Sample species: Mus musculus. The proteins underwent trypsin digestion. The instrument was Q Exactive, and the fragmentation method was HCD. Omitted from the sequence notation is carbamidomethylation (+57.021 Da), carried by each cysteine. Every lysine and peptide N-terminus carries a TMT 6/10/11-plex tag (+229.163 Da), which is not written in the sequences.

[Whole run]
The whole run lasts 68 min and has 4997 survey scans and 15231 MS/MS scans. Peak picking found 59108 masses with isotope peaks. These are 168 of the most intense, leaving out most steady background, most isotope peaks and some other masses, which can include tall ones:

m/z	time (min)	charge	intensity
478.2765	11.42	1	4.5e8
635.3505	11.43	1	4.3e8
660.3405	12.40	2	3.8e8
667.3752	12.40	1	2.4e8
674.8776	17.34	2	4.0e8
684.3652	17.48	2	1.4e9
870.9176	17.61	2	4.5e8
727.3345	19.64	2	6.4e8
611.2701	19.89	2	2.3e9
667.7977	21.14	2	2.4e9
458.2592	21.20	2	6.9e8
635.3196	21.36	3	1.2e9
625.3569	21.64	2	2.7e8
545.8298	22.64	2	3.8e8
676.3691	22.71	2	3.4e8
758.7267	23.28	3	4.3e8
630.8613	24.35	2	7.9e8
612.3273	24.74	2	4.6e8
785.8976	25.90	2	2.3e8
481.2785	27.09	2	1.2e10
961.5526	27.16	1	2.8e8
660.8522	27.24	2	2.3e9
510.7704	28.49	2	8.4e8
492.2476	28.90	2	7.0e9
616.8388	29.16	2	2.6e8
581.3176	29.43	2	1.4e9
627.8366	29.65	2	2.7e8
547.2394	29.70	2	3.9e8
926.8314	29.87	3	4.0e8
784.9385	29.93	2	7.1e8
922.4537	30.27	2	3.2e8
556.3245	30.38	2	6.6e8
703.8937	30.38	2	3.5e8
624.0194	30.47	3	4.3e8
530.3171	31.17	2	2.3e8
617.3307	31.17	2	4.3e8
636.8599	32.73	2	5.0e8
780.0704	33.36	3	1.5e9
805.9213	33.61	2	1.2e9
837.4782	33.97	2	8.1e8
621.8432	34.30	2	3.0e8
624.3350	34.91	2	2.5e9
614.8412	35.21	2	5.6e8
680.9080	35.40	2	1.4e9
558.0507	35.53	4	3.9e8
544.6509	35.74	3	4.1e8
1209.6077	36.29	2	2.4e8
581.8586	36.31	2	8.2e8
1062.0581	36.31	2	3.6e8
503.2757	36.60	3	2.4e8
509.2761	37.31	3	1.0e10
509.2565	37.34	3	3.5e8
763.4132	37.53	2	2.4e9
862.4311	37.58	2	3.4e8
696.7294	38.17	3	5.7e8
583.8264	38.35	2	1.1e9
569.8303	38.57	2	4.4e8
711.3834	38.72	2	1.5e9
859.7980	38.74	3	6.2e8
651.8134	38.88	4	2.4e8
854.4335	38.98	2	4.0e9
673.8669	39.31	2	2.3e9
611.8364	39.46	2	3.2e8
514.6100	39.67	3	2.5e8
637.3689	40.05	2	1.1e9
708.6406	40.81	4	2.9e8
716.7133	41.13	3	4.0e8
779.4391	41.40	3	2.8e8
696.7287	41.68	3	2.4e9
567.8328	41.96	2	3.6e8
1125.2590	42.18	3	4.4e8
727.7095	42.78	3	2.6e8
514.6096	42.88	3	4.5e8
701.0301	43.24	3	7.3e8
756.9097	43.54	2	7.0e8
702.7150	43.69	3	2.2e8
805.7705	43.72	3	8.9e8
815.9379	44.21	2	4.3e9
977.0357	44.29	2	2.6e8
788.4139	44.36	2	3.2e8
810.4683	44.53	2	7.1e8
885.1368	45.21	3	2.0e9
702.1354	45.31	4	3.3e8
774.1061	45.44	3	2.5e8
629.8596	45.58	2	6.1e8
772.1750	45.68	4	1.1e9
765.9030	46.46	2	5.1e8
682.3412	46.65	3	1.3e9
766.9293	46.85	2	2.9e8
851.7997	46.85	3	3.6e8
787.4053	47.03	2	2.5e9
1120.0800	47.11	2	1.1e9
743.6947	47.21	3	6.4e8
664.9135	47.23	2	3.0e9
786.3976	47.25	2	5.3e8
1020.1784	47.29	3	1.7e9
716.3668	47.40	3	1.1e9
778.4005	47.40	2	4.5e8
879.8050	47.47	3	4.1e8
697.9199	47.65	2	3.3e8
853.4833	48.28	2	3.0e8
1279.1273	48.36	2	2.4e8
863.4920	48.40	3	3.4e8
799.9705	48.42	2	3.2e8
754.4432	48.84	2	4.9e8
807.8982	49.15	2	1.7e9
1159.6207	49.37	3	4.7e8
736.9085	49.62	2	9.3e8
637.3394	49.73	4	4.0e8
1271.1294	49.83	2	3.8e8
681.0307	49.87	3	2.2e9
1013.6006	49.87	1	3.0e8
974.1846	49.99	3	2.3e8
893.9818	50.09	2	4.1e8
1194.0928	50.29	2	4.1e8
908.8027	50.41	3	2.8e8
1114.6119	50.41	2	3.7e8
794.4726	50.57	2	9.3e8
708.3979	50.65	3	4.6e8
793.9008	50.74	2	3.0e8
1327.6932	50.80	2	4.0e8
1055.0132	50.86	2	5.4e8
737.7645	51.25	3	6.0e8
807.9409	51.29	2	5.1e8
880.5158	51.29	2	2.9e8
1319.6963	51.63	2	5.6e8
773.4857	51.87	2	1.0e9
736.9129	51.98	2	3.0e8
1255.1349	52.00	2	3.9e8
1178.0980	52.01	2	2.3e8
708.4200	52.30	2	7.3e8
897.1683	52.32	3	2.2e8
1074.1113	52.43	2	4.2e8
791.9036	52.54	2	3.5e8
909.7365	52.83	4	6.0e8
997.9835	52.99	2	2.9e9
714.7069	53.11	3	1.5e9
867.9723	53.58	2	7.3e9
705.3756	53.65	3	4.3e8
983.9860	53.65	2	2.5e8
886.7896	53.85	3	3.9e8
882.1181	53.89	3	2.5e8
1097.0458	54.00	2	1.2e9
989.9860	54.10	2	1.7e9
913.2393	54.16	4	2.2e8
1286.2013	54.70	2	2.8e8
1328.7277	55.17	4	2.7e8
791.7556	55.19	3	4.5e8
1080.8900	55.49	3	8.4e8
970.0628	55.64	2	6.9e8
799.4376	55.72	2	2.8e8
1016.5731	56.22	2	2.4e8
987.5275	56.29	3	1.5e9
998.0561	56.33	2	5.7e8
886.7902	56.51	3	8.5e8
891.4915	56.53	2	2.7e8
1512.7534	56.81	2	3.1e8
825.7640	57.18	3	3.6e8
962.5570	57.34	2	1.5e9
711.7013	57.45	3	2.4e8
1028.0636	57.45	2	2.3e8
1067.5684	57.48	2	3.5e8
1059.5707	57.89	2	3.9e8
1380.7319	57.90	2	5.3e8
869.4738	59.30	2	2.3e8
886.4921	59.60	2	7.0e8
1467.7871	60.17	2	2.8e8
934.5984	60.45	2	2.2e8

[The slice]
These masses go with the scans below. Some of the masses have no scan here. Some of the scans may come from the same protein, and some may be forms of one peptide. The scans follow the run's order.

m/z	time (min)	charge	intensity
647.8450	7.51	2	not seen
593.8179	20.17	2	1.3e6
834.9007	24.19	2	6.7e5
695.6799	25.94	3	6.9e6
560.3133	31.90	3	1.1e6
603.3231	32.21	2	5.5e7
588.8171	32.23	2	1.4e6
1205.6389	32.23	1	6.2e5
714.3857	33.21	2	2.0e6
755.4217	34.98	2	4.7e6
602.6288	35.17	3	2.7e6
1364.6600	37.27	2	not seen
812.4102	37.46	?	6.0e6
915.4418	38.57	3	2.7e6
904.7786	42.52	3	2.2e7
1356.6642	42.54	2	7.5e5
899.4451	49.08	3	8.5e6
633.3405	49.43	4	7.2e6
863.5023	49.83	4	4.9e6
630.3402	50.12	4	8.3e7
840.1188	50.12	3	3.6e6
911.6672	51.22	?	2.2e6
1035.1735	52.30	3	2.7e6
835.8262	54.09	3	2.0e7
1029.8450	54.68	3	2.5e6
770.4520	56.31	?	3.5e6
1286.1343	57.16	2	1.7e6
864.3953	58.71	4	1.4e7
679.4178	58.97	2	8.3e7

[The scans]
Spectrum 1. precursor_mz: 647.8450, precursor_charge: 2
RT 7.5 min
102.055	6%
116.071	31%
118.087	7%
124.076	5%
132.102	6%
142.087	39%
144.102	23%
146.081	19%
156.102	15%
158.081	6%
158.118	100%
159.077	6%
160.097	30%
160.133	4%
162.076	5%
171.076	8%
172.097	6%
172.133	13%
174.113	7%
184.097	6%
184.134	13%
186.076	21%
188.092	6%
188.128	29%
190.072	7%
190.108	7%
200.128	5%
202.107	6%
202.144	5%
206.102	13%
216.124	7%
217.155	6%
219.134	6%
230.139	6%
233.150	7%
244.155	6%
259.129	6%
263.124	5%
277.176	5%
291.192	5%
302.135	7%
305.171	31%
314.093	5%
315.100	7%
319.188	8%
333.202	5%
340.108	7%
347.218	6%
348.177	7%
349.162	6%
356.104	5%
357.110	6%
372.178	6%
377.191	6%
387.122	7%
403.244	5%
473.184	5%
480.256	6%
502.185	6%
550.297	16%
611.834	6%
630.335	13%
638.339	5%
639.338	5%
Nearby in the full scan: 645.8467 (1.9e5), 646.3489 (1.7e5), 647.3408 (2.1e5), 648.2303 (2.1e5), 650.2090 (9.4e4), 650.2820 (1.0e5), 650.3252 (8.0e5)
Candidates: no reliable match

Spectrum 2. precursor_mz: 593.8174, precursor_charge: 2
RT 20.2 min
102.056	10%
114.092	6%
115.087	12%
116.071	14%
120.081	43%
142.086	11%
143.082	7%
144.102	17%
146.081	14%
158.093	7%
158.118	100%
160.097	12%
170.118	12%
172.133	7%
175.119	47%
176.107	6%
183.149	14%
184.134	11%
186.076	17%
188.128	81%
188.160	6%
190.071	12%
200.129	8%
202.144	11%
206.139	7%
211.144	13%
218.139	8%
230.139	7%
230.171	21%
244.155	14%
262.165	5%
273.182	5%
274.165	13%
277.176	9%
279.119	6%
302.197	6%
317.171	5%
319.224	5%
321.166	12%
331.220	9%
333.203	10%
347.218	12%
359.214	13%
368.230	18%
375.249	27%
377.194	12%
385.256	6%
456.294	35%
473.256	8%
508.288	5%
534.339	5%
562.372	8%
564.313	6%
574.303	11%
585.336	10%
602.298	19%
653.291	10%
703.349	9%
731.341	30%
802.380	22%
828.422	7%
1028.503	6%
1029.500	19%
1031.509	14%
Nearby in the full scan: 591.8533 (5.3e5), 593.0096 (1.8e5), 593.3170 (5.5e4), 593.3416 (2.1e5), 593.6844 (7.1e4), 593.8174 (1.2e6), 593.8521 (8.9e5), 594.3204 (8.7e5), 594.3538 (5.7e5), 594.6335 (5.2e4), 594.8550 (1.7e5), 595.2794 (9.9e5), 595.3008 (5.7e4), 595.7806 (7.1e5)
Candidates:
#1 ENEEAPLR, probability 99%
Protein: Insulin-like growth factor-binding protein 6 (Igfbp6, P47880)
Annotation: 175.119 -> y1, 385.256 -> y3, 456.294 -> y4, 585.336 -> y5, 828.422 -> y7, 359.214 -> b1, 473.256 -> b2, 602.298 -> b3, 731.341 -> b4, 802.380 -> b5, 158.093 -> y1-17, 368.230 -> y3-17, 331.220 -> a1, 574.303 -> a3, 703.349 -> a4, 102.056 -> E immonium, 230.171 -> intact tag

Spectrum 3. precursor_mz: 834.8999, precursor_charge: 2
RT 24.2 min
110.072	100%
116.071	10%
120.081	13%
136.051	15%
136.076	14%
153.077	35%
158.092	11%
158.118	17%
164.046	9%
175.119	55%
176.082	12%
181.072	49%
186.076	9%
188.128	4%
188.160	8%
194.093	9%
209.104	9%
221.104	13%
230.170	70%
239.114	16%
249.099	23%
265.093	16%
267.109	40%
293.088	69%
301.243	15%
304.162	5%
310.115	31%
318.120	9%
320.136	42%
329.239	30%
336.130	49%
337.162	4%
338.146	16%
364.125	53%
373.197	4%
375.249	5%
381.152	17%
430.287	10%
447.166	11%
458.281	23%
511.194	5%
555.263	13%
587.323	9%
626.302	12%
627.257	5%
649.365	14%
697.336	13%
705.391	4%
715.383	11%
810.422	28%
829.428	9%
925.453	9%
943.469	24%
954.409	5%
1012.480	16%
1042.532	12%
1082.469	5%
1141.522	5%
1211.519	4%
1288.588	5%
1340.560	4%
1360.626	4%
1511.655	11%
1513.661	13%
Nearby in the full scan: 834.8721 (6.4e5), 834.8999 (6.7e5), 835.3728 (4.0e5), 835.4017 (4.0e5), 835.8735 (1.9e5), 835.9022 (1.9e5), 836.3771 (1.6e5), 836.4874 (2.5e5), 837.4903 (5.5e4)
Candidates:
#1 VEEQNNVYCER, probability 99%
Protein: LIM domain-binding protein 3 (Ldb3, Q9JKS4)
Annotation: 175.119 -> y1, 304.162 -> y2, 627.257 -> y4, 954.409 -> y7, 1082.469 -> y8, 1211.519 -> y9, 1340.560 -> y10, 329.239 -> b1, 458.281 -> b2, 587.323 -> b3, 715.383 -> b4, 829.428 -> b5, 943.469 -> b6, 1042.532 -> b7, 158.092 -> y1-17, 447.166 -> y3-17, 925.453 -> b6-18, 301.243 -> a1, 430.287 -> a2, 136.076 -> Y immonium, 230.170 -> intact tag

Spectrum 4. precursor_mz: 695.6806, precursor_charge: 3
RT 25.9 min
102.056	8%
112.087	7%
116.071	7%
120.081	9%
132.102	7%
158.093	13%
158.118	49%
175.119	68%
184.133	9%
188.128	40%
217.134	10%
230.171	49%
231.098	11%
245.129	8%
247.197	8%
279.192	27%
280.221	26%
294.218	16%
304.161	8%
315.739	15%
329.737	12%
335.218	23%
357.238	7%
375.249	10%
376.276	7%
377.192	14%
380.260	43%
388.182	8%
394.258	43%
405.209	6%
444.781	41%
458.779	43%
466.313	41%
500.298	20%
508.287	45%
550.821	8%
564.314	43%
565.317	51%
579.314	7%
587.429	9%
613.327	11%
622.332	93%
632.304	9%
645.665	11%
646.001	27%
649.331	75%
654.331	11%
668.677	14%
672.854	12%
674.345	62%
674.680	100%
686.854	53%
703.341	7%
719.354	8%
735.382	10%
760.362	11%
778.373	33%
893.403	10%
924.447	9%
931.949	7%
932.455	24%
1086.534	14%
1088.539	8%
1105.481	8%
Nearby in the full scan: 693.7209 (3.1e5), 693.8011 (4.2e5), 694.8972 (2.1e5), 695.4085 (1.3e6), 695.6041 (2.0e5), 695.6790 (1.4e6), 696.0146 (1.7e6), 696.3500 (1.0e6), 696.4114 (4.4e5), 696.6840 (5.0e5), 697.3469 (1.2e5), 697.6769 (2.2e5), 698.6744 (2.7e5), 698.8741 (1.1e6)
Candidates:
#1 KAEEM[Oxidation]EDEPFTER, probability 99%
Protein: Thyroid hormone receptor-associated protein 3 (Thrap3, Q569Z6)
Annotation: 175.119 -> y1, 304.161 -> y2, 405.209 -> y3, 649.331 -> y5, 778.373 -> y6, 893.403 -> y7, 587.429 -> b1, 294.218 -> b1(2+), 329.737 -> b2(2+), 394.258 -> b3(2+), 458.779 -> b4(2+), 654.331 -> b7(2+), 158.093 -> y1-17, 388.182 -> y3-17, 632.304 -> y5-17, 760.362 -> y6-18, 1105.481 -> y9-64, 674.345 -> precursor-64(3+), 102.056 -> E immonium, 112.087 -> R-17 immonium, 120.081 -> F immonium, 230.171 -> intact tag, 674.680 -> precursor-64(3+) iso1

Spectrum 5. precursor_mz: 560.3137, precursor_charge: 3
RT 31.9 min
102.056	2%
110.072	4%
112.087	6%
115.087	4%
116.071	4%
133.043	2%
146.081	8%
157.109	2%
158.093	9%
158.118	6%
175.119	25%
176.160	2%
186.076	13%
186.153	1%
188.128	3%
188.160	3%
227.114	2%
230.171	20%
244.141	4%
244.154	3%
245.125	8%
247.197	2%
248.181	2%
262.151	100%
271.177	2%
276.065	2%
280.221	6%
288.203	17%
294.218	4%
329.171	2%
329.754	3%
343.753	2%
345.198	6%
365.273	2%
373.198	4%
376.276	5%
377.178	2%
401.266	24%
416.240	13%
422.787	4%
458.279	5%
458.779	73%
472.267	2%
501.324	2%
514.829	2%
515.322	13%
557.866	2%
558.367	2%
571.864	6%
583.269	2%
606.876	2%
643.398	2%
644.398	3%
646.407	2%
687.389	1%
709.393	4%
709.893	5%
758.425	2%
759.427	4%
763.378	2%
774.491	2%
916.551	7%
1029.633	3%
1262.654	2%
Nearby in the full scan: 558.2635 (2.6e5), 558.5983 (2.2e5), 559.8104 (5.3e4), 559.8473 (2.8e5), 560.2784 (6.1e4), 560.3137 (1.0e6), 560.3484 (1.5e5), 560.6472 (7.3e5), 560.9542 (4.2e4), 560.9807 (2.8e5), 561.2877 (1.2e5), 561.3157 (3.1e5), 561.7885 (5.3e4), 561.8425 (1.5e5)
Candidates:
#1 KVDDIICDSR, probability 99%
Protein: Laminin subunit beta-1 (Lamb1, P02469)
Annotation: 175.119 -> y1, 262.151 -> y2, 377.178 -> y3, 763.378 -> y6, 294.218 -> b1(2+), 343.753 -> b2(2+), 401.266 -> b3(2+), 916.551 -> b4, 458.779 -> b4(2+), 1029.633 -> b5, 515.322 -> b5(2+), 571.864 -> b6(2+), 709.393 -> b8(2+), 157.109 -> y1-18, 158.093 -> y1-17, 244.141 -> y2-18, 245.125 -> y2-17, 276.065 -> internal-CD, 112.087 -> R-17 immonium, 133.043 -> C(cam) immonium, 230.171 -> intact tag, 709.893 -> b8(2+) iso1

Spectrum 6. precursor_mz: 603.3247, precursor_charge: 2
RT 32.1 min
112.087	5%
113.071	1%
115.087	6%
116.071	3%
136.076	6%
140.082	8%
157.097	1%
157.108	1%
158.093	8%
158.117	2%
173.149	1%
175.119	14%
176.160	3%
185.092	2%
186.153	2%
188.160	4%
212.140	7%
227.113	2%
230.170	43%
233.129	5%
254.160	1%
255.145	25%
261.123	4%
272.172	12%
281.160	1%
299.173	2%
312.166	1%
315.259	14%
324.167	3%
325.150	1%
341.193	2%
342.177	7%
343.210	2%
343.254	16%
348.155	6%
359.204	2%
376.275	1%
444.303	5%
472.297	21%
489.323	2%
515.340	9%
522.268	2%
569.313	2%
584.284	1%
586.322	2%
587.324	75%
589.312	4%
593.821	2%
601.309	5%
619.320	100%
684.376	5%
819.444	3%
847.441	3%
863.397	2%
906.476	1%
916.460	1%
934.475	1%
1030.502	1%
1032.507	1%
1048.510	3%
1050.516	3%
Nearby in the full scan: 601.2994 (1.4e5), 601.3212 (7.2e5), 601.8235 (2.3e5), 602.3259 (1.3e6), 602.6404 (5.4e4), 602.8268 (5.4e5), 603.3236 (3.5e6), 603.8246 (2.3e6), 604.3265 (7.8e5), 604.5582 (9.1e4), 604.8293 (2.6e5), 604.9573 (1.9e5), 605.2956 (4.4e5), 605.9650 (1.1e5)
Candidates:
#1 IEDPYSPR, probability 99%
Protein: Laminin subunit beta-1 (Lamb1, P02469)
Annotation: 175.119 -> y1, 272.172 -> y2, 359.204 -> y3, 522.268 -> y4, 619.320 -> y5, 863.397 -> y7, 343.254 -> b1, 472.297 -> b2, 587.324 -> b3, 684.376 -> b4, 847.441 -> b5, 934.475 -> b6, 157.108 -> y1-18, 158.093 -> y1-17, 254.160 -> y2-18, 255.145 -> y2-17, 341.193 -> y3-18, 342.177 -> y3-17, 601.309 -> y5-18, 569.313 -> b3-18, 916.460 -> b6-18, 315.259 -> a1, 444.303 -> a2, 819.444 -> a5, 906.476 -> a6, 157.097 -> internal-SP-28, 185.092 -> internal-SP, 233.129 -> internal-PY-28, 261.123 -> internal-PY, 348.155 -> internal-PYS, 112.087 -> R-17 immonium, 136.076 -> Y immonium, 230.170 -> intact tag

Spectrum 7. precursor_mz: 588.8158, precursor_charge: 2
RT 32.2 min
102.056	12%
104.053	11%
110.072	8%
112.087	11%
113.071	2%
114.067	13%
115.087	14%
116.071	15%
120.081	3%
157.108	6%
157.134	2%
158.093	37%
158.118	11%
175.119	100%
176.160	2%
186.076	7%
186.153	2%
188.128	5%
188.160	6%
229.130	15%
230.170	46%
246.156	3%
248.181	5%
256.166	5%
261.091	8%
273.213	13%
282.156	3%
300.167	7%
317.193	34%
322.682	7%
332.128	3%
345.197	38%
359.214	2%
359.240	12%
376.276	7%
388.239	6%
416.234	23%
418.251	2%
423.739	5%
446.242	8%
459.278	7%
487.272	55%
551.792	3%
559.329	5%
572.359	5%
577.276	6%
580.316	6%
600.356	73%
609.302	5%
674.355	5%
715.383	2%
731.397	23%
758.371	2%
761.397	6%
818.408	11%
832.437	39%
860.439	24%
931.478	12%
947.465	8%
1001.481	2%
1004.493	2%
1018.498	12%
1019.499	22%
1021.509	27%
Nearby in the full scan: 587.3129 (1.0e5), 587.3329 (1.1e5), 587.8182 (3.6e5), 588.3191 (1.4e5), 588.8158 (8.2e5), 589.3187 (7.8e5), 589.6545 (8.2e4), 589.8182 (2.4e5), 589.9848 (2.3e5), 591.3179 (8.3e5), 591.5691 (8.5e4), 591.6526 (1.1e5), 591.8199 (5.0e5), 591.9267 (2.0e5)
Candidates:
#1 DAALMEAAR, probability 99%
Protein: Mitochondrial disaggregase (Clpb, Q60649)
Annotation: 175.119 -> y1, 246.156 -> y2, 317.193 -> y3, 577.276 -> y5, 761.397 -> y7, 832.437 -> y8, 345.197 -> b1, 416.234 -> b2, 487.272 -> b3, 600.356 -> b4, 731.397 -> b5, 860.439 -> b6, 931.478 -> b7, 157.108 -> y1-18, 158.093 -> y1-17, 229.130 -> y2-17, 300.167 -> y3-17, 388.239 -> a2, 459.278 -> a3, 572.359 -> a4, 256.166 -> internal-AAL, 261.091 -> internal-ME, 332.128 -> internal-MEA, 102.056 -> E immonium, 104.053 -> M immonium, 112.087 -> R-17 immonium, 230.170 -> intact tag

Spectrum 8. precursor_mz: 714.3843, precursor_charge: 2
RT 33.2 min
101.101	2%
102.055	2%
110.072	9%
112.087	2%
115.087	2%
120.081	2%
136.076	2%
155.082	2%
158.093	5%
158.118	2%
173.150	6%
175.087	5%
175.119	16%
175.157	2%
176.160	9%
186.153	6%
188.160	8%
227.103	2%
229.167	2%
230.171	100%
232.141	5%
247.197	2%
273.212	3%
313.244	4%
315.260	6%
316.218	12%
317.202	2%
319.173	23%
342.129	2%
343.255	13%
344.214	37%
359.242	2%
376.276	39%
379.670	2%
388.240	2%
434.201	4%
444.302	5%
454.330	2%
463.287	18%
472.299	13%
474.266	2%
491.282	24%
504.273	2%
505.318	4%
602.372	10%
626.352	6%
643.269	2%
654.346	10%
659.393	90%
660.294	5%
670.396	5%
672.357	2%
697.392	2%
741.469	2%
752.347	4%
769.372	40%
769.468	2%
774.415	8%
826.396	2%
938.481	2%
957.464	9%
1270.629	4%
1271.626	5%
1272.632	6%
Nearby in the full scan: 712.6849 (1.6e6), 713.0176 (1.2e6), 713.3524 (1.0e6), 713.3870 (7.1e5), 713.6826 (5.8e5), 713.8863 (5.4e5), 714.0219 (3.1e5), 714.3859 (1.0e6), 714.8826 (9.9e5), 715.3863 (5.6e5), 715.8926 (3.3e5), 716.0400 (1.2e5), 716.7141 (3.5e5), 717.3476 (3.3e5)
Candidates:
#1 NFYDGPEK, probability 99%
Protein: NADH dehydrogenase [ubiquinone] 1 beta subcomplex subunit 5, mitochondrial (Ndufb5, Q9CQH3)
Annotation: 376.276 -> y1, 505.318 -> y2, 602.372 -> y3, 659.393 -> y4, 774.415 -> y5, 344.214 -> b1, 491.282 -> b2, 654.346 -> b3, 769.372 -> b4, 826.396 -> b5, 752.347 -> b4-17, 316.218 -> a1, 463.287 -> a2, 626.352 -> a3, 155.082 -> internal-GP, 227.103 -> internal-PE, 102.055 -> E immonium, 120.081 -> F immonium, 136.076 -> Y immonium, 230.171 -> intact tag

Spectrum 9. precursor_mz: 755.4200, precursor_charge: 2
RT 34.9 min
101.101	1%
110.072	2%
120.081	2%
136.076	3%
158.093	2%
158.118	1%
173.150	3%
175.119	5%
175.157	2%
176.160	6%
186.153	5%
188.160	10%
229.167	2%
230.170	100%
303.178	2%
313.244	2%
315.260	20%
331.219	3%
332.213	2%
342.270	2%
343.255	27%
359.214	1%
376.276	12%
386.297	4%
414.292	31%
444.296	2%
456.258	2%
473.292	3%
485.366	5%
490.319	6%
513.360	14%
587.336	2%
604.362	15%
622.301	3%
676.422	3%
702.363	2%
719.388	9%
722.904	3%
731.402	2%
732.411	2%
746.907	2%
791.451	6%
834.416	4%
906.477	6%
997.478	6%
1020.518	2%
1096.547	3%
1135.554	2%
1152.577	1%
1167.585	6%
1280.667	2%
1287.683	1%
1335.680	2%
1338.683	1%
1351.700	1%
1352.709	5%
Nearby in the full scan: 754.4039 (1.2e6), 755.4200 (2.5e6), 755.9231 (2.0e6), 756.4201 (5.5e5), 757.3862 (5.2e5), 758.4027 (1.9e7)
Candidates:
#1 IAVYDDNNK, probability 99%
Protein: 1-phosphatidylinositol 4,5-bisphosphate phosphodiesterase (Plcb4, Q91UZ1)
Annotation: 376.276 -> y1, 490.319 -> y2, 604.362 -> y3, 719.388 -> y4, 834.416 -> y5, 997.478 -> y6, 1096.547 -> y7, 1167.585 -> y8, 343.255 -> b1, 414.292 -> b2, 513.360 -> b3, 676.422 -> b4, 791.451 -> b5, 906.477 -> b6, 1020.518 -> b7, 473.292 -> y2-17, 587.336 -> y3-17, 702.363 -> y4-17, 315.260 -> a1, 386.297 -> a2, 485.366 -> a3, 746.907 -> precursor-17(2+), 136.076 -> Y immonium, 230.170 -> intact tag

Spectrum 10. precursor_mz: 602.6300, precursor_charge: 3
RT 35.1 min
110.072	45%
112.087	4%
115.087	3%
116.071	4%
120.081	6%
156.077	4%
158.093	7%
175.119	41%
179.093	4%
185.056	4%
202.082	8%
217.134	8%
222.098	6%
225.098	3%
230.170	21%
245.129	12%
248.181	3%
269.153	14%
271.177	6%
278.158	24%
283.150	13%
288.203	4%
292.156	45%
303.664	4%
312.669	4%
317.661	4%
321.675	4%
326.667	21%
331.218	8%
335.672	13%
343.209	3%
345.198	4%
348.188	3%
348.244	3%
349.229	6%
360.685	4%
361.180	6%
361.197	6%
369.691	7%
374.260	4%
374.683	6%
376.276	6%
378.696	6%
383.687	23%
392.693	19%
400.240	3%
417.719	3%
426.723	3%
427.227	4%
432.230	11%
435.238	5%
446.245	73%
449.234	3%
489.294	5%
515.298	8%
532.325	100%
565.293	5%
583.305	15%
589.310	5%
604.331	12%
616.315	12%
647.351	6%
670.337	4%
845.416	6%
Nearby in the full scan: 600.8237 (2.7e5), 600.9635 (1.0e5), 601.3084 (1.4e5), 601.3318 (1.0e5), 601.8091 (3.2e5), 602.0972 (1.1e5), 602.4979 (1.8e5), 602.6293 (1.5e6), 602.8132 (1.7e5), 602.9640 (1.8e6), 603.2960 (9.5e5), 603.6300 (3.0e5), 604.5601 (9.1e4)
Candidates:
#1 TN[Deamidated]HSNIM[Oxidation]DDPFIR, probability 99%
Protein: COP9 signalosome complex subunit 2 (Cops2, P61202)
Annotation: 175.119 -> y1, 288.203 -> y2, 532.325 -> y4, 647.351 -> y5, 331.218 -> b1, 446.245 -> b2, 583.305 -> b3, 292.156 -> b3(2+), 670.337 -> b4, 335.672 -> b4(2+), 392.693 -> b5(2+), 449.234 -> b6(2+), 158.093 -> y1-17, 271.177 -> y2-17, 515.298 -> y4-17, 845.416 -> y7-64, 565.293 -> b3-18, 283.150 -> b3-18(2+), 326.667 -> b4-18(2+), 383.687 -> b5-18(2+), 202.082 -> internal-SN, 217.134 -> internal-PF-28, 225.098 -> internal-HS, 245.129 -> internal-PF, 110.072 -> H immonium, 112.087 -> R-17 immonium, 120.081 -> F immonium, 230.170 -> intact tag

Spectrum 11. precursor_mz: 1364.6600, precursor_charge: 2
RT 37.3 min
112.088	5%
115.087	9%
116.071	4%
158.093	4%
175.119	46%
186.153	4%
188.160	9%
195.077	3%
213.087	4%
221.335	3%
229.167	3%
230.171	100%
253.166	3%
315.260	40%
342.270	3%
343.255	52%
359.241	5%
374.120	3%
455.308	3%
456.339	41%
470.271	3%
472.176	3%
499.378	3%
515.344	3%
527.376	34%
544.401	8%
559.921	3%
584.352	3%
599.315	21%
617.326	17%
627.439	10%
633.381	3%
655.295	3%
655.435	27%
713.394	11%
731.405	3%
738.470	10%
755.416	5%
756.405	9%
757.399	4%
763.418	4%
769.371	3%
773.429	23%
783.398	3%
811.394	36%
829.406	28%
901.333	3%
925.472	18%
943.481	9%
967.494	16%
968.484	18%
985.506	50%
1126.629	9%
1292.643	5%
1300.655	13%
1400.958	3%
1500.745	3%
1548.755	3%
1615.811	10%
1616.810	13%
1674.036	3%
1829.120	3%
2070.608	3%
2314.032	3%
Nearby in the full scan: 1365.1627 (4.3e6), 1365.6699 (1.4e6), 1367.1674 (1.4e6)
Candidates:
#1 ILAQM[Oxidation]TGTEYM[Oxidation]QDPDEEALRR, probability 90%
Protein: LIM domain-binding protein 3 (Ldb3, Q9JKS4)
Annotation: 175.119 -> y1, 515.344 -> y4, 773.429 -> y6, 985.506 -> y8, 343.255 -> b1, 456.339 -> b2, 527.376 -> b3, 655.435 -> b4, 158.093 -> y1-17, 755.416 -> y6-18, 756.405 -> y6-17, 967.494 -> y8-18, 968.484 -> y8-17, 738.470 -> b5-64, 1126.629 -> b9-64, 315.260 -> a1, 499.378 -> a3, 627.439 -> a4, 213.087 -> internal-DP, 374.120 -> internal-DEE, 470.271 -> internal-EALR, 655.295 -> internal-PDEEAL, 112.088 -> R-17 immonium, 230.171 -> intact tag

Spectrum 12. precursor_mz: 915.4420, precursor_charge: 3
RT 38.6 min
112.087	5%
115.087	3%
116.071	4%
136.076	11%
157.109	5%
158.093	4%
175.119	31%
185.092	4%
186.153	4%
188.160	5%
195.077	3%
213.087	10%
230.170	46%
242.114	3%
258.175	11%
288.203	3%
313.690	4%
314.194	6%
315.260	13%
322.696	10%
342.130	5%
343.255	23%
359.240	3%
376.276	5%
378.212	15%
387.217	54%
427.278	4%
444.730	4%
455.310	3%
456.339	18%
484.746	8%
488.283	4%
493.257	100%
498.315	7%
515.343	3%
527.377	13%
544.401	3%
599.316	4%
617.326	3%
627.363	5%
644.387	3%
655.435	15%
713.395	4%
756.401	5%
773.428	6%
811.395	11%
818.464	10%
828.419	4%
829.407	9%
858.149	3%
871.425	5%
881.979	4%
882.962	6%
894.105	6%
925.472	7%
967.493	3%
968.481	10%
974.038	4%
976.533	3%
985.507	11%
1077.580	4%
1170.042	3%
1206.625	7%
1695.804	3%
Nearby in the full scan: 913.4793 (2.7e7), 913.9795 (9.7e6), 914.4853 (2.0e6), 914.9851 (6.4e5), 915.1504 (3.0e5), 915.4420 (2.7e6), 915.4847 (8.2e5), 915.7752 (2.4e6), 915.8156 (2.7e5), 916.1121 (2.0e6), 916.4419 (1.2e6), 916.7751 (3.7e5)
Relative to scan 11, this peptide measures about 16.00 Da heavier. Shared peaks include that scan's b1, b2, b3, b4, y1, y4, y6 and y8.
Candidates:
#1 ILAQM[Dioxidation]TGTEYM[Oxidation]QDPDEEALRR, probability 90%
Protein: LIM domain-binding protein 3 (Ldb3, Q9JKS4)
Annotation: 175.119 -> y1, 515.343 -> y4, 258.175 -> y4(2+), 644.387 -> y5, 322.696 -> y5(2+), 773.428 -> y6, 387.217 -> y6(2+), 444.730 -> y7(2+), 985.507 -> y8, 493.257 -> y8(2+), 343.255 -> b1, 456.339 -> b2, 527.377 -> b3, 655.435 -> b4, 818.464 -> b5, 976.533 -> b7, 1077.580 -> b8, 1206.625 -> b9, 157.109 -> y1-18, 158.093 -> y1-17, 314.194 -> y2-17, 427.278 -> y3-17, 498.315 -> y4-17, 627.363 -> y5-17, 313.690 -> y5-18(2+), 756.401 -> y6-17, 378.212 -> y6-18(2+), 871.425 -> y7-17, 967.493 -> y8-18, 968.481 -> y8-17, 484.746 -> y8-17(2+), 1695.804 -> b13-64, 315.260 -> a1, 894.105 -> precursor-64(3+), 185.092 -> internal-DP-28, 213.087 -> internal-DP, 342.130 -> internal-PDE, 112.087 -> R-17 immonium, 136.076 -> Y immonium, 230.170 -> intact tag

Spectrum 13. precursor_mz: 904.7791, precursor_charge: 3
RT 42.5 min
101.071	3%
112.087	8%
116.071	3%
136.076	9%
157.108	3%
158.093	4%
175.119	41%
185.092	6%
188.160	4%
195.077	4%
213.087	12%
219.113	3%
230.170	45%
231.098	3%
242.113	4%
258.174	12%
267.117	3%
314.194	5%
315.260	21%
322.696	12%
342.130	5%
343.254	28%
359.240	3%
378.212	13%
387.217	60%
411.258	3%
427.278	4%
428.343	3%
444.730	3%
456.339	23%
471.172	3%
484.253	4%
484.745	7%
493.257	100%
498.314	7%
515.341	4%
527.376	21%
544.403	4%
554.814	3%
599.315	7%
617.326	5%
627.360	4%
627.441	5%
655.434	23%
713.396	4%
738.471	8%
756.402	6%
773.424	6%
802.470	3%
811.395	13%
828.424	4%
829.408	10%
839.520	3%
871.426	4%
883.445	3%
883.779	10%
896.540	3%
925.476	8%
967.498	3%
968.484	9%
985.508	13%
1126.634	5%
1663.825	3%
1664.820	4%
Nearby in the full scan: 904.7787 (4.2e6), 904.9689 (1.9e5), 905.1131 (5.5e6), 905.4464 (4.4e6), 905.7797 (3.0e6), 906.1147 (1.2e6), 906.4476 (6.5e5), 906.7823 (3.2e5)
Compared with scan 11, the neutral mass is about 15.99 Da lighter. Shared peaks include scan 11's b1, b2, b3, b4, y1, y4, y6 and y8.
Candidates:
#1 ILAQM[Oxidation]TGTEYMQDPDEEALRR, probability 95%
Protein: LIM domain-binding protein 3 (Ldb3, Q9JKS4)
Annotation: 175.119 -> y1, 515.341 -> y4, 258.174 -> y4(2+), 322.696 -> y5(2+), 773.424 -> y6, 387.217 -> y6(2+), 444.730 -> y7(2+), 985.508 -> y8, 493.257 -> y8(2+), 343.254 -> b1, 456.339 -> b2, 527.376 -> b3, 655.434 -> b4, 802.470 -> b5, 157.108 -> y1-18, 158.093 -> y1-17, 314.194 -> y2-17, 427.278 -> y3-17, 498.314 -> y4-17, 627.360 -> y5-17, 756.402 -> y6-17, 378.212 -> y6-18(2+), 871.426 -> y7-17, 967.498 -> y8-18, 968.484 -> y8-17, 484.253 -> y8-18(2+), 484.745 -> y8-17(2+), 738.471 -> b5-64, 839.520 -> b6-64, 896.540 -> b7-64, 1126.634 -> b9-64, 1663.825 -> b13-64, 315.260 -> a1, 428.343 -> a2, 627.441 -> a4, 883.445 -> precursor-64(3+), 185.092 -> internal-DP-28, 213.087 -> internal-DP, 231.098 -> internal-TE, 342.130 -> internal-PDE, 471.172 -> internal-PDEE, 101.071 -> Q immonium, 112.087 -> R-17 immonium, 136.076 -> Y immonium, 230.170 -> intact tag, 1664.820 -> b13-64 iso1

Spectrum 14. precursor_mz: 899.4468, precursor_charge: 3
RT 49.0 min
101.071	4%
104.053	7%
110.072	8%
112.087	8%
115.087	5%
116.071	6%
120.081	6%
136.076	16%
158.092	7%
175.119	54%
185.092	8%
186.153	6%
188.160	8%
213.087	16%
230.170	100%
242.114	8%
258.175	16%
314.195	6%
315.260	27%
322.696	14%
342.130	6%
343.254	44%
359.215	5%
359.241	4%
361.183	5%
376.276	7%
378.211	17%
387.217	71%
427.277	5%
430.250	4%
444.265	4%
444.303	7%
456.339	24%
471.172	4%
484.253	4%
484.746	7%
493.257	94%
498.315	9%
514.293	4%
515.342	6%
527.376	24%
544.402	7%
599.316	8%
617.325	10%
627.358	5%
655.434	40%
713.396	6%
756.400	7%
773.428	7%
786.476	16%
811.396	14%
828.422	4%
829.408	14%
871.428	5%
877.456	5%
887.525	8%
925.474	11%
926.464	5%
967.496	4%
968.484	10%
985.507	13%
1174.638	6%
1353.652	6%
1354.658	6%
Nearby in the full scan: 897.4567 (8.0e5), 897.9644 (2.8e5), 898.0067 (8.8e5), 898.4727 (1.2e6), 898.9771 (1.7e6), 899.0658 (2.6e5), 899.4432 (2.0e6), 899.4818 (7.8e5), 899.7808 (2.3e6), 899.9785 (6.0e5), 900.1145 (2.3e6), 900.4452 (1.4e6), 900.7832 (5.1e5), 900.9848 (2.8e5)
Relative to scan 13, the neutral mass is about 16.00 Da lighter. Shared peaks include scan 13's y1, y4, y4(2+), y5(2+), y6, y6(2+), y8 and y8(2+). Moved by the same mass: scan 13's b5 to 786.476.
Candidates:
#1 ILAQMTGTEYMQDPDEEALRR, probability 99%
Protein: LIM domain-binding protein 3 (Ldb3, Q9JKS4)
Annotation: 175.119 -> y1, 444.303 -> y3, 515.342 -> y4, 258.175 -> y4(2+), 322.696 -> y5(2+), 773.428 -> y6, 387.217 -> y6(2+), 985.507 -> y8, 493.257 -> y8(2+), 343.254 -> b1, 456.339 -> b2, 527.376 -> b3, 655.434 -> b4, 786.476 -> b5, 887.525 -> b6, 1174.638 -> b9, 158.092 -> y1-17, 314.195 -> y2-17, 427.277 -> y3-17, 498.315 -> y4-17, 627.358 -> y5-17, 756.400 -> y6-17, 378.211 -> y6-18(2+), 871.428 -> y7-17, 967.496 -> y8-18, 968.484 -> y8-17, 484.253 -> y8-18(2+), 484.746 -> y8-17(2+), 315.260 -> a1, 185.092 -> internal-DP-28, 213.087 -> internal-DP, 342.130 -> internal-PDE, 471.172 -> internal-PDEE, 101.071 -> Q immonium, 104.053 -> M immonium, 112.087 -> R-17 immonium, 136.076 -> Y immonium, 230.170 -> intact tag

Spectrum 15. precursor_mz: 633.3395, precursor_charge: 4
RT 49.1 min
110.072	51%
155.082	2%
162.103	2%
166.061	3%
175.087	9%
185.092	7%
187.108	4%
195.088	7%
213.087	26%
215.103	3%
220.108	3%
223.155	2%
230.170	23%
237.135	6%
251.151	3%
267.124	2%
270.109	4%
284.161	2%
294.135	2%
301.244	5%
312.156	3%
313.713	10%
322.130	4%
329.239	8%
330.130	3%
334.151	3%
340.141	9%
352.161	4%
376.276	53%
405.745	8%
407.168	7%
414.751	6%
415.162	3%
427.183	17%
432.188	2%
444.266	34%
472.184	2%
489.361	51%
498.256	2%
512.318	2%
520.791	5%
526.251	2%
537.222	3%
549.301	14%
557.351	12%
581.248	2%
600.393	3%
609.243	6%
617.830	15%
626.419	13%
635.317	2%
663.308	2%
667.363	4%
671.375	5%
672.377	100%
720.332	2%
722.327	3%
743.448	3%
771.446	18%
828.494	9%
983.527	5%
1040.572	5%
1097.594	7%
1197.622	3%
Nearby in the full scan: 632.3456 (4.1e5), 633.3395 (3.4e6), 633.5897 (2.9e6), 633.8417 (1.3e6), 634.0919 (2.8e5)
Candidates:
#1 VDIDVPDVDVHGPDW[Oxidation]HLK, probability 90%
Protein: AHNAK nucleoprotein (Ahnak, E9Q616)
Annotation: 376.276 -> y1, 489.361 -> y2, 626.419 -> y3, 313.713 -> y3(2+), 828.494 -> y4, 414.751 -> y4(2+), 1040.572 -> y6, 520.791 -> y6(2+), 1097.594 -> y7, 549.301 -> y7(2+), 617.830 -> y8(2+), 667.363 -> y9(2+), 329.239 -> b1, 444.266 -> b2, 557.351 -> b3, 672.377 -> b4, 771.446 -> b5, 983.527 -> b7, 1197.622 -> b9, 301.244 -> a1, 743.448 -> a5, 155.082 -> internal-GP, 185.092 -> internal-PD-28, 187.108 -> internal-DV-28, 195.088 -> internal-HG, 213.087 -> internal-PD, 215.103 -> internal-DV, 223.155 -> internal-HL-28, 237.135 -> internal-VH, 251.151 -> internal-HL, 270.109 -> internal-GPD, 312.156 -> internal-DVP, 330.130 -> internal-DVD, 340.141 -> internal-W[Oxidation]H, 352.161 -> internal-DVH, 407.168 -> internal-HGPD, 415.162 -> internal-PDW[Oxidation], 427.183 -> internal-DVPD, 472.184 -> internal-GPDW[Oxidation], 526.251 -> internal-PDVDV, 663.308 -> internal-PDVDVH, 110.072 -> H immonium, 230.170 -> intact tag

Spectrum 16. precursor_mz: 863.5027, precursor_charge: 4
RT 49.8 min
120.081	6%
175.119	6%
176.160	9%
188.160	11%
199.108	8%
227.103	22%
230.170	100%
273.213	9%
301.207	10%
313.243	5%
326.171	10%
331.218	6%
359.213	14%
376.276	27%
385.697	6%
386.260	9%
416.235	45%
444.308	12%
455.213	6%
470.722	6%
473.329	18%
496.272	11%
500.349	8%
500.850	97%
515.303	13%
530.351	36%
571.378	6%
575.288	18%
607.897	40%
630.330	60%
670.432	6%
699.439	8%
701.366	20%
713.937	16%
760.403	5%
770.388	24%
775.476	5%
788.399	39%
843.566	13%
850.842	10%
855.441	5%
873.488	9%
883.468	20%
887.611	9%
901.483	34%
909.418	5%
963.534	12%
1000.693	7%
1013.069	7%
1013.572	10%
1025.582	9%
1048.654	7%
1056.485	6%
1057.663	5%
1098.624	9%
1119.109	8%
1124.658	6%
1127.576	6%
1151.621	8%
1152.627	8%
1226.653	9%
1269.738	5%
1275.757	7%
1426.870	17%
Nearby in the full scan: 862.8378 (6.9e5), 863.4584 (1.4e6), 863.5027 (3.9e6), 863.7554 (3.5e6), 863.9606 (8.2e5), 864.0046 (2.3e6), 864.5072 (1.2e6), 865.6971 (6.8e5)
Candidates:
#1 ADVDASLPEVEGGVKVPDVDIKGPK, probability 99%
Protein: AHNAK nucleoprotein (Ahnak, E9Q616)
Annotation: 376.276 -> y1, 473.329 -> y2, 530.351 -> y3, 887.611 -> y4, 444.308 -> y4(2+), 1000.693 -> y5, 500.850 -> y5(2+), 607.897 -> y7(2+), 1426.870 -> y9, 713.937 -> y9(2+), 1048.654 -> y14(2+), 699.439 -> y14(3+), 775.476 -> y16(3+), 1275.757 -> y18(2+), 850.842 -> y18(3+), 301.207 -> b1, 416.235 -> b2, 515.303 -> b3, 630.330 -> b4, 701.366 -> b5, 788.399 -> b6, 901.483 -> b7, 1127.576 -> b9, 1226.653 -> b10, 963.534 -> b15(2+), 1013.069 -> b16(2+), 1119.109 -> b18(2+), 770.388 -> b6-18, 883.468 -> b7-18, 273.213 -> a1, 760.403 -> a6, 873.488 -> a7, 199.108 -> internal-PE-28, 227.103 -> internal-PE, 326.171 -> internal-PEV, 455.213 -> internal-PEVE, 571.378 -> internal-GGVK, 230.170 -> intact tag, 1013.572 -> b16(2+) iso1

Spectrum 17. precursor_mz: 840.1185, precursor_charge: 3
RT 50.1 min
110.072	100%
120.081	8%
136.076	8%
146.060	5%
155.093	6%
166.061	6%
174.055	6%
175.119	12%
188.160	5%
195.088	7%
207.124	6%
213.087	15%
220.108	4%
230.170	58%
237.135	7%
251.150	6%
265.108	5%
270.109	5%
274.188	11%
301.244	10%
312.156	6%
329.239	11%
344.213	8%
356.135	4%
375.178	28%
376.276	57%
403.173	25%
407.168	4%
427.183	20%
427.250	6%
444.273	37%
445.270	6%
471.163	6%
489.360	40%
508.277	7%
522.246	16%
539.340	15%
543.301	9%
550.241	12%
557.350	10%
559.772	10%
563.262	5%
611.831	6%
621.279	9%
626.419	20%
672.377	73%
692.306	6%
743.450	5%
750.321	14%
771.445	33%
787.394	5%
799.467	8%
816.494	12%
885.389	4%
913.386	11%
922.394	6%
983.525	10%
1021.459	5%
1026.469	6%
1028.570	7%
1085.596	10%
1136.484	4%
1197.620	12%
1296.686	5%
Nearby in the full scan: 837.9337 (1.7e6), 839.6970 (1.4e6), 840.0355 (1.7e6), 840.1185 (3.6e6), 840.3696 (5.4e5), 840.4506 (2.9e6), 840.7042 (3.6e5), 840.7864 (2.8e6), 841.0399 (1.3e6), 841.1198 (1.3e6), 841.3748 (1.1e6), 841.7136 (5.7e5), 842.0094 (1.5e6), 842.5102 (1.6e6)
Relative to scan 15, this peptide measures about 12.00 Da lighter. Recurring here: scan 15's b3, b4, b5, b7, b9, y1, y2 and y3. Shifted by that mass, divided by the ion's charge: scan 15's y4 to 816.494, y6 to 1028.570, y7 to 1085.596, y7(2+) to 543.301, y8(2+) to 611.831.
Candidates:
#1 VDIDVPDVDVHGPDW[Trp->Kynurenin]HLK, probability 90%
Protein: AHNAK nucleoprotein (Ahnak, E9Q616)
Annotation: 376.276 -> y1, 489.360 -> y2, 626.419 -> y3, 816.494 -> y4, 1028.570 -> y6, 1085.596 -> y7, 543.301 -> y7(2+), 611.831 -> y8(2+), 329.239 -> b1, 557.350 -> b3, 672.377 -> b4, 771.445 -> b5, 983.525 -> b7, 1197.620 -> b9, 1296.686 -> b10, 799.467 -> y4-17, 539.340 -> b3-18, 301.244 -> a1, 743.450 -> a5, 195.088 -> internal-HG, 213.087 -> internal-PD, 237.135 -> internal-VH, 251.150 -> internal-HL, 270.109 -> internal-GPD, 312.156 -> internal-DVP, 407.168 -> internal-HGPD, 427.183 -> internal-DVPD, 110.072 -> H immonium, 230.170 -> intact tag

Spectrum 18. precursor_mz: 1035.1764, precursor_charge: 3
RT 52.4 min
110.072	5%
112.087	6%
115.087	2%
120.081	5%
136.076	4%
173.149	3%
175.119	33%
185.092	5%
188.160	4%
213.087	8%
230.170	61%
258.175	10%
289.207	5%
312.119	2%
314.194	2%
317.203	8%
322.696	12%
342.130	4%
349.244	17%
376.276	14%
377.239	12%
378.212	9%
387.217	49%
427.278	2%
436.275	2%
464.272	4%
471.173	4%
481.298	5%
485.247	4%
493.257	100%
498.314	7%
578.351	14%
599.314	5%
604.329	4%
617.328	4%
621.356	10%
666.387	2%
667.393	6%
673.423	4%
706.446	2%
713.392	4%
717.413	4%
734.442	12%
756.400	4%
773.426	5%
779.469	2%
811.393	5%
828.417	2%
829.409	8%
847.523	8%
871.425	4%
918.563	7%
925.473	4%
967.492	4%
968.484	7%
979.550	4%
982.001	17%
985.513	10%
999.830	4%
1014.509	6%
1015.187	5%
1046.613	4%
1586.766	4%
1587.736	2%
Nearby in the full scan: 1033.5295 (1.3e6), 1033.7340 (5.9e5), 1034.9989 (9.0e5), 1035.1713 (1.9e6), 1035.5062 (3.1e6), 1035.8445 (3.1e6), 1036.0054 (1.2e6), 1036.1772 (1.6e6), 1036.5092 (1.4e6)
Candidates:
#1 SFR[Deamidated]ILAQMTGTEYM[Oxidation]QDPDEEALRR, probability 45%
#2 SFR[Deamidated]ILAQM[Oxidation]TGTEYMQDPDEEALRR, probability 40%
The site of the modification is ambiguous.
Protein: LIM domain-binding protein 3 (Ldb3, Q9JKS4)
Annotation (first sequence): 175.119 -> y1, 258.175 -> y4(2+), 322.696 -> y5(2+), 773.426 -> y6, 387.217 -> y6(2+), 985.513 -> y8, 493.257 -> y8(2+), 317.203 -> b1, 464.272 -> b2, 621.356 -> b3, 734.442 -> b4, 847.523 -> b5, 918.563 -> b6, 1046.613 -> b7, 314.194 -> y2-17, 427.278 -> y3-17, 498.314 -> y4-17, 756.400 -> y6-17, 378.212 -> y6-18(2+), 871.425 -> y7-17, 967.492 -> y8-18, 968.484 -> y8-17, 604.329 -> b3-17, 717.413 -> b4-17, 289.207 -> a1, 436.275 -> a2, 706.446 -> a4, 185.092 -> internal-DP-28, 213.087 -> internal-DP, 342.130 -> internal-PDE, 471.173 -> internal-PDEE, 112.087 -> R-17 immonium, 120.081 -> F immonium, 136.076 -> Y immonium, 230.170 -> intact tag

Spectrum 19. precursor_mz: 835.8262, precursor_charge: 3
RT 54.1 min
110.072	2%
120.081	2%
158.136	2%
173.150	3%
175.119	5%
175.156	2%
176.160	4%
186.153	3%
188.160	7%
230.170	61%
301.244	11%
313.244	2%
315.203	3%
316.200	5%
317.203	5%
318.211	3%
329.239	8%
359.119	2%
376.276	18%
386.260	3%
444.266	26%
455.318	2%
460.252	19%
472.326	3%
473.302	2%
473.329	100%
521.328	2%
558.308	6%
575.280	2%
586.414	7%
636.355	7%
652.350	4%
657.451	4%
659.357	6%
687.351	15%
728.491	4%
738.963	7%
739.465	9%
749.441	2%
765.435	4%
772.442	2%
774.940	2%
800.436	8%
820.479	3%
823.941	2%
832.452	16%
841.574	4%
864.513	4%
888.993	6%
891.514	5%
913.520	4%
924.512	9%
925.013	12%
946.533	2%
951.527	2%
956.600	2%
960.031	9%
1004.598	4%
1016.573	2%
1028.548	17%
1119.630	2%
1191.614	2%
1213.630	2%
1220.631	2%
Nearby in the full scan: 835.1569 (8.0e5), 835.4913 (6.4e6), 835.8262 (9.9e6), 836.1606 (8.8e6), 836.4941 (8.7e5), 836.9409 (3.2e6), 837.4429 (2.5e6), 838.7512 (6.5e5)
Candidates:
#1 VDNEILN[Deamidated]YKDLAALPK at M+1, probability 25%
Protein: Actin-binding LIM protein 3 (Ablim3, Q69ZX8), if the peptide is right
Annotation: 376.276 -> y1, 473.329 -> y2, 586.414 -> y3, 657.451 -> y4, 728.491 -> y5, 841.574 -> y6, 956.600 -> y7, 738.963 -> y9(2+), 329.239 -> b1, 444.266 -> b2, 558.308 -> b3, 687.351 -> b4, 800.436 -> b5, 913.520 -> b6, 1028.548 -> b7, 1191.614 -> b8, 774.940 -> b9(2+), 832.452 -> b10(2+), 888.993 -> b11(2+), 924.512 -> b12(2+), 960.031 -> b13(2+), 1016.573 -> b14(2+), 455.318 -> y2-18, 823.941 -> b10-17(2+), 301.244 -> a1, 659.357 -> a4, 772.442 -> a5, 359.119 -> internal-DNE, 521.328 -> internal-YK, 636.355 -> internal-N[Deamidated]YK, 749.441 -> internal-LN[Deamidated]YK, 230.170 -> intact tag, 739.465 -> y9(2+) iso1, 925.013 -> b12(2+) iso1

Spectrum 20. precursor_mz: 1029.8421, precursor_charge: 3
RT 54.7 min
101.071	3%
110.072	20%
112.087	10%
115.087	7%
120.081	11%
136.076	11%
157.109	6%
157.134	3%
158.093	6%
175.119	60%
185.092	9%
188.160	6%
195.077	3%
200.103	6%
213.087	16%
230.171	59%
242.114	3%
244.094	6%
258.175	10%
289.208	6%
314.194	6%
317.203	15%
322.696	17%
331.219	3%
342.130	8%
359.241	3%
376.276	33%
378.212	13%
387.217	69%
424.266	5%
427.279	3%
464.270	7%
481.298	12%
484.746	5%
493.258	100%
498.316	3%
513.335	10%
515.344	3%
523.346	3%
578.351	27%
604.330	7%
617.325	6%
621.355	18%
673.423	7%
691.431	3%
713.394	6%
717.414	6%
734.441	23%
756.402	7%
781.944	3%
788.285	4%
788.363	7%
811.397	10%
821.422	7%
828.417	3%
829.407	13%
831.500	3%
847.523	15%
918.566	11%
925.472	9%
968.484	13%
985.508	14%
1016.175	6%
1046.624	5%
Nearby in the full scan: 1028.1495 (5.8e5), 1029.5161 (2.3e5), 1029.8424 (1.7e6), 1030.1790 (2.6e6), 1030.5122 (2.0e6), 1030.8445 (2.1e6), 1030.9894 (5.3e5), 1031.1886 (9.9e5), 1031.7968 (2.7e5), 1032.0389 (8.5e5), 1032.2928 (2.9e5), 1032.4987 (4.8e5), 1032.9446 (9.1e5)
Relative to scan 14, the neutral mass is about 391.19 Da heavier. Shared peaks include that scan's y1, y4, y4(2+), y5(2+), y6(2+), y8 and y8(2+). Shifted by that mass: that scan's b1 to 734.441 (b4 here), b2 to 847.523 (b5 here), b3 to 918.566 (b6 here), b4 to 1046.624 (b7 here).
Candidates:
#1 SFR[Deamidated]ILAQMTGTEYMQDPDEEALRR, probability 85%
Protein: LIM domain-binding protein 3 (Ldb3, Q9JKS4)
Annotation: 175.119 -> y1, 331.219 -> y2, 515.344 -> y4, 258.175 -> y4(2+), 322.696 -> y5(2+), 387.217 -> y6(2+), 985.508 -> y8, 493.258 -> y8(2+), 317.203 -> b1, 464.270 -> b2, 621.355 -> b3, 734.441 -> b4, 847.523 -> b5, 424.266 -> b5(2+), 918.566 -> b6, 1046.624 -> b7, 157.109 -> y1-18, 158.093 -> y1-17, 314.194 -> y2-17, 427.279 -> y3-17, 498.316 -> y4-17, 756.402 -> y6-17, 378.212 -> y6-18(2+), 968.484 -> y8-17, 484.746 -> y8-17(2+), 604.330 -> b3-17, 717.414 -> b4-17, 289.208 -> a1, 185.092 -> internal-DP-28, 200.103 -> internal-AQ, 213.087 -> internal-DP, 244.094 -> internal-QD, 342.130 -> internal-PDE, 101.071 -> Q immonium, 112.087 -> R-17 immonium, 120.081 -> F immonium, 136.076 -> Y immonium, 230.171 -> intact tag

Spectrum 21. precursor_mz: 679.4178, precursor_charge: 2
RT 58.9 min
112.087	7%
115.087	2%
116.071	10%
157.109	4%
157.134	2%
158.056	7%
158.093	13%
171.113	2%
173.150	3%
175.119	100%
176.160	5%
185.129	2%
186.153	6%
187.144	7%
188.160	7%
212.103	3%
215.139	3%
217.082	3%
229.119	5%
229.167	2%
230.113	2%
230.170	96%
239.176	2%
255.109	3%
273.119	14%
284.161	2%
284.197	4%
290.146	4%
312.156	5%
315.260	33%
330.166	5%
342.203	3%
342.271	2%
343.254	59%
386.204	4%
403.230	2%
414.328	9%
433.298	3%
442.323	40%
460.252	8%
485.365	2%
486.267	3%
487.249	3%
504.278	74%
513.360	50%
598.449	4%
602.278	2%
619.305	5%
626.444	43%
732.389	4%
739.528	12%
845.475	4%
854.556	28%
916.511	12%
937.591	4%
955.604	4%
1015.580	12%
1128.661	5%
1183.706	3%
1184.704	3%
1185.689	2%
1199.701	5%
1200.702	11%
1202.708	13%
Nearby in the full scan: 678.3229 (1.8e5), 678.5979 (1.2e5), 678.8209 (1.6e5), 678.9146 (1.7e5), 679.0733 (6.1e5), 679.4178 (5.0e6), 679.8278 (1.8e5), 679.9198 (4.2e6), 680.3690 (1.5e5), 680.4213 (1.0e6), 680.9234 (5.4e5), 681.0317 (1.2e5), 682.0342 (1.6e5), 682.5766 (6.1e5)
Candidates:
#1 LVALLDTLDR, probability 99%
Protein: Serine/threonine-protein phosphatase 2A activator (Ptpa, P58389)
Annotation: 175.119 -> y1, 290.146 -> y2, 403.230 -> y3, 504.278 -> y4, 619.305 -> y5, 732.389 -> y6, 845.475 -> y7, 916.511 -> y8, 1015.580 -> y9, 343.254 -> b1, 442.323 -> b2, 513.360 -> b3, 626.444 -> b4, 739.528 -> b5, 854.556 -> b6, 955.604 -> b7, 1183.706 -> b9, 157.109 -> y1-18, 158.093 -> y1-17, 273.119 -> y2-17, 386.204 -> y3-17, 486.267 -> y4-18, 487.249 -> y4-17, 602.278 -> y5-17, 937.591 -> b7-18, 315.260 -> a1, 414.328 -> a2, 485.365 -> a3, 598.449 -> a4, 157.134 -> internal-AL-28, 171.113 -> internal-VA, 185.129 -> internal-AL, 187.144 -> internal-TL-28, 215.139 -> internal-TL, 217.082 -> internal-DT, 229.119 -> internal-LD, 284.197 -> internal-VAL, 312.156 -> internal-LDT-18, 330.166 -> internal-LDT, 342.203 -> internal-LLD, 112.087 -> R-17 immonium, 230.170 -> intact tag, 1184.704 -> b9 iso1

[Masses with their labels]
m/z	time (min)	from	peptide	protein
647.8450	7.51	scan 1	not assigned	-
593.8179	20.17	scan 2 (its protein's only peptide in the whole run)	ENEEAPLR	Igfbp6 (rests on one peptide)
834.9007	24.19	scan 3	VEEQNNVYCER	Ldb3
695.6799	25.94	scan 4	KAEEM[Oxidation]EDEPFTER	Thrap3
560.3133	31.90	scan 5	KVDDIICDSR	Lamb1
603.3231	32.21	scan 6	IEDPYSPR	Lamb1
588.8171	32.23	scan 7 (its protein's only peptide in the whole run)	DAALMEAAR	Clpb (rests on one peptide)
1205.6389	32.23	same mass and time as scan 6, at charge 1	IEDPYSPR	Lamb1
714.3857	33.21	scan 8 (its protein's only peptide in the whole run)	NFYDGPEK	Ndufb5 (rests on one peptide)
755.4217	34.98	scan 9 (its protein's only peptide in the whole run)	IAVYDDNNK	Plcb4 (rests on one peptide)
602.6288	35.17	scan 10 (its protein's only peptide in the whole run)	TN[Deamidated]HSNIM[Oxidation]DDPFIR	Cops2 (rests on one peptide)
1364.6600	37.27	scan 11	ILAQM[Oxidation]TGTEYM[Oxidation]QDPDEEALRR	Ldb3
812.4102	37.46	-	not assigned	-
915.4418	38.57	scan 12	ILAQM[Dioxidation]TGTEYM[Oxidation]QDPDEEALRR	Ldb3
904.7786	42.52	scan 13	ILAQM[Oxidation]TGTEYMQDPDEEALRR	Ldb3
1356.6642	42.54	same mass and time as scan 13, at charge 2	ILAQM[Oxidation]TGTEYMQDPDEEALRR	Ldb3
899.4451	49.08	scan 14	ILAQMTGTEYMQDPDEEALRR	Ldb3
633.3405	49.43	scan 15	VDIDVPDVDVHGPDW[Oxidation]HLK	Ahnak
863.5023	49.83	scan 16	ADVDASLPEVEGGVKVPDVDIKGPK	Ahnak
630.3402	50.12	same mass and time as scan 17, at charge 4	VDIDVPDVDVHGPDW[Trp->Kynurenin]HLK	Ahnak
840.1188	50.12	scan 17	VDIDVPDVDVHGPDW[Trp->Kynurenin]HLK	Ahnak
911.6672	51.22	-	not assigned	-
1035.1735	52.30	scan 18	SFR[Deamidated]ILAQMTGTEYM[Oxidation]QDPDEEALRR (site uncertain)	Ldb3
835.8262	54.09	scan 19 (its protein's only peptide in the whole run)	VDNEILN[Deamidated]YKDLAALPK at M+1 (only a guess)	Ablim3, if the peptide is right (rests on one peptide)
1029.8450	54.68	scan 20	SFR[Deamidated]ILAQMTGTEYMQDPDEEALRR	Ldb3
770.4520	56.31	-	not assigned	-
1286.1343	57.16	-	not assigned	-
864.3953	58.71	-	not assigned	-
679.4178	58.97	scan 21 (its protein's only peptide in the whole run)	LVALLDTLDR	Ptpa (rests on one peptide)

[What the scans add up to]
- Scans 3, 11, 12, 13, 14, 18 and 20: 3 peptides of LIM domain-binding protein 3 (Ldb3, Q9JKS4). These scans cover residues 271-294 and 586-596 of its 723 residues.
- Scans 5 and 6: 2 peptides of Laminin subunit beta-1 (Lamb1, P02469). These scans cover residues 184-193 and 216-223 of its 1786 residues.
- Scans 15, 16 and 17: 2 peptides of AHNAK nucleoprotein (Ahnak, E9Q616). These scans cover residues 1462-1486 and 2606-2623 of its 5656 residues.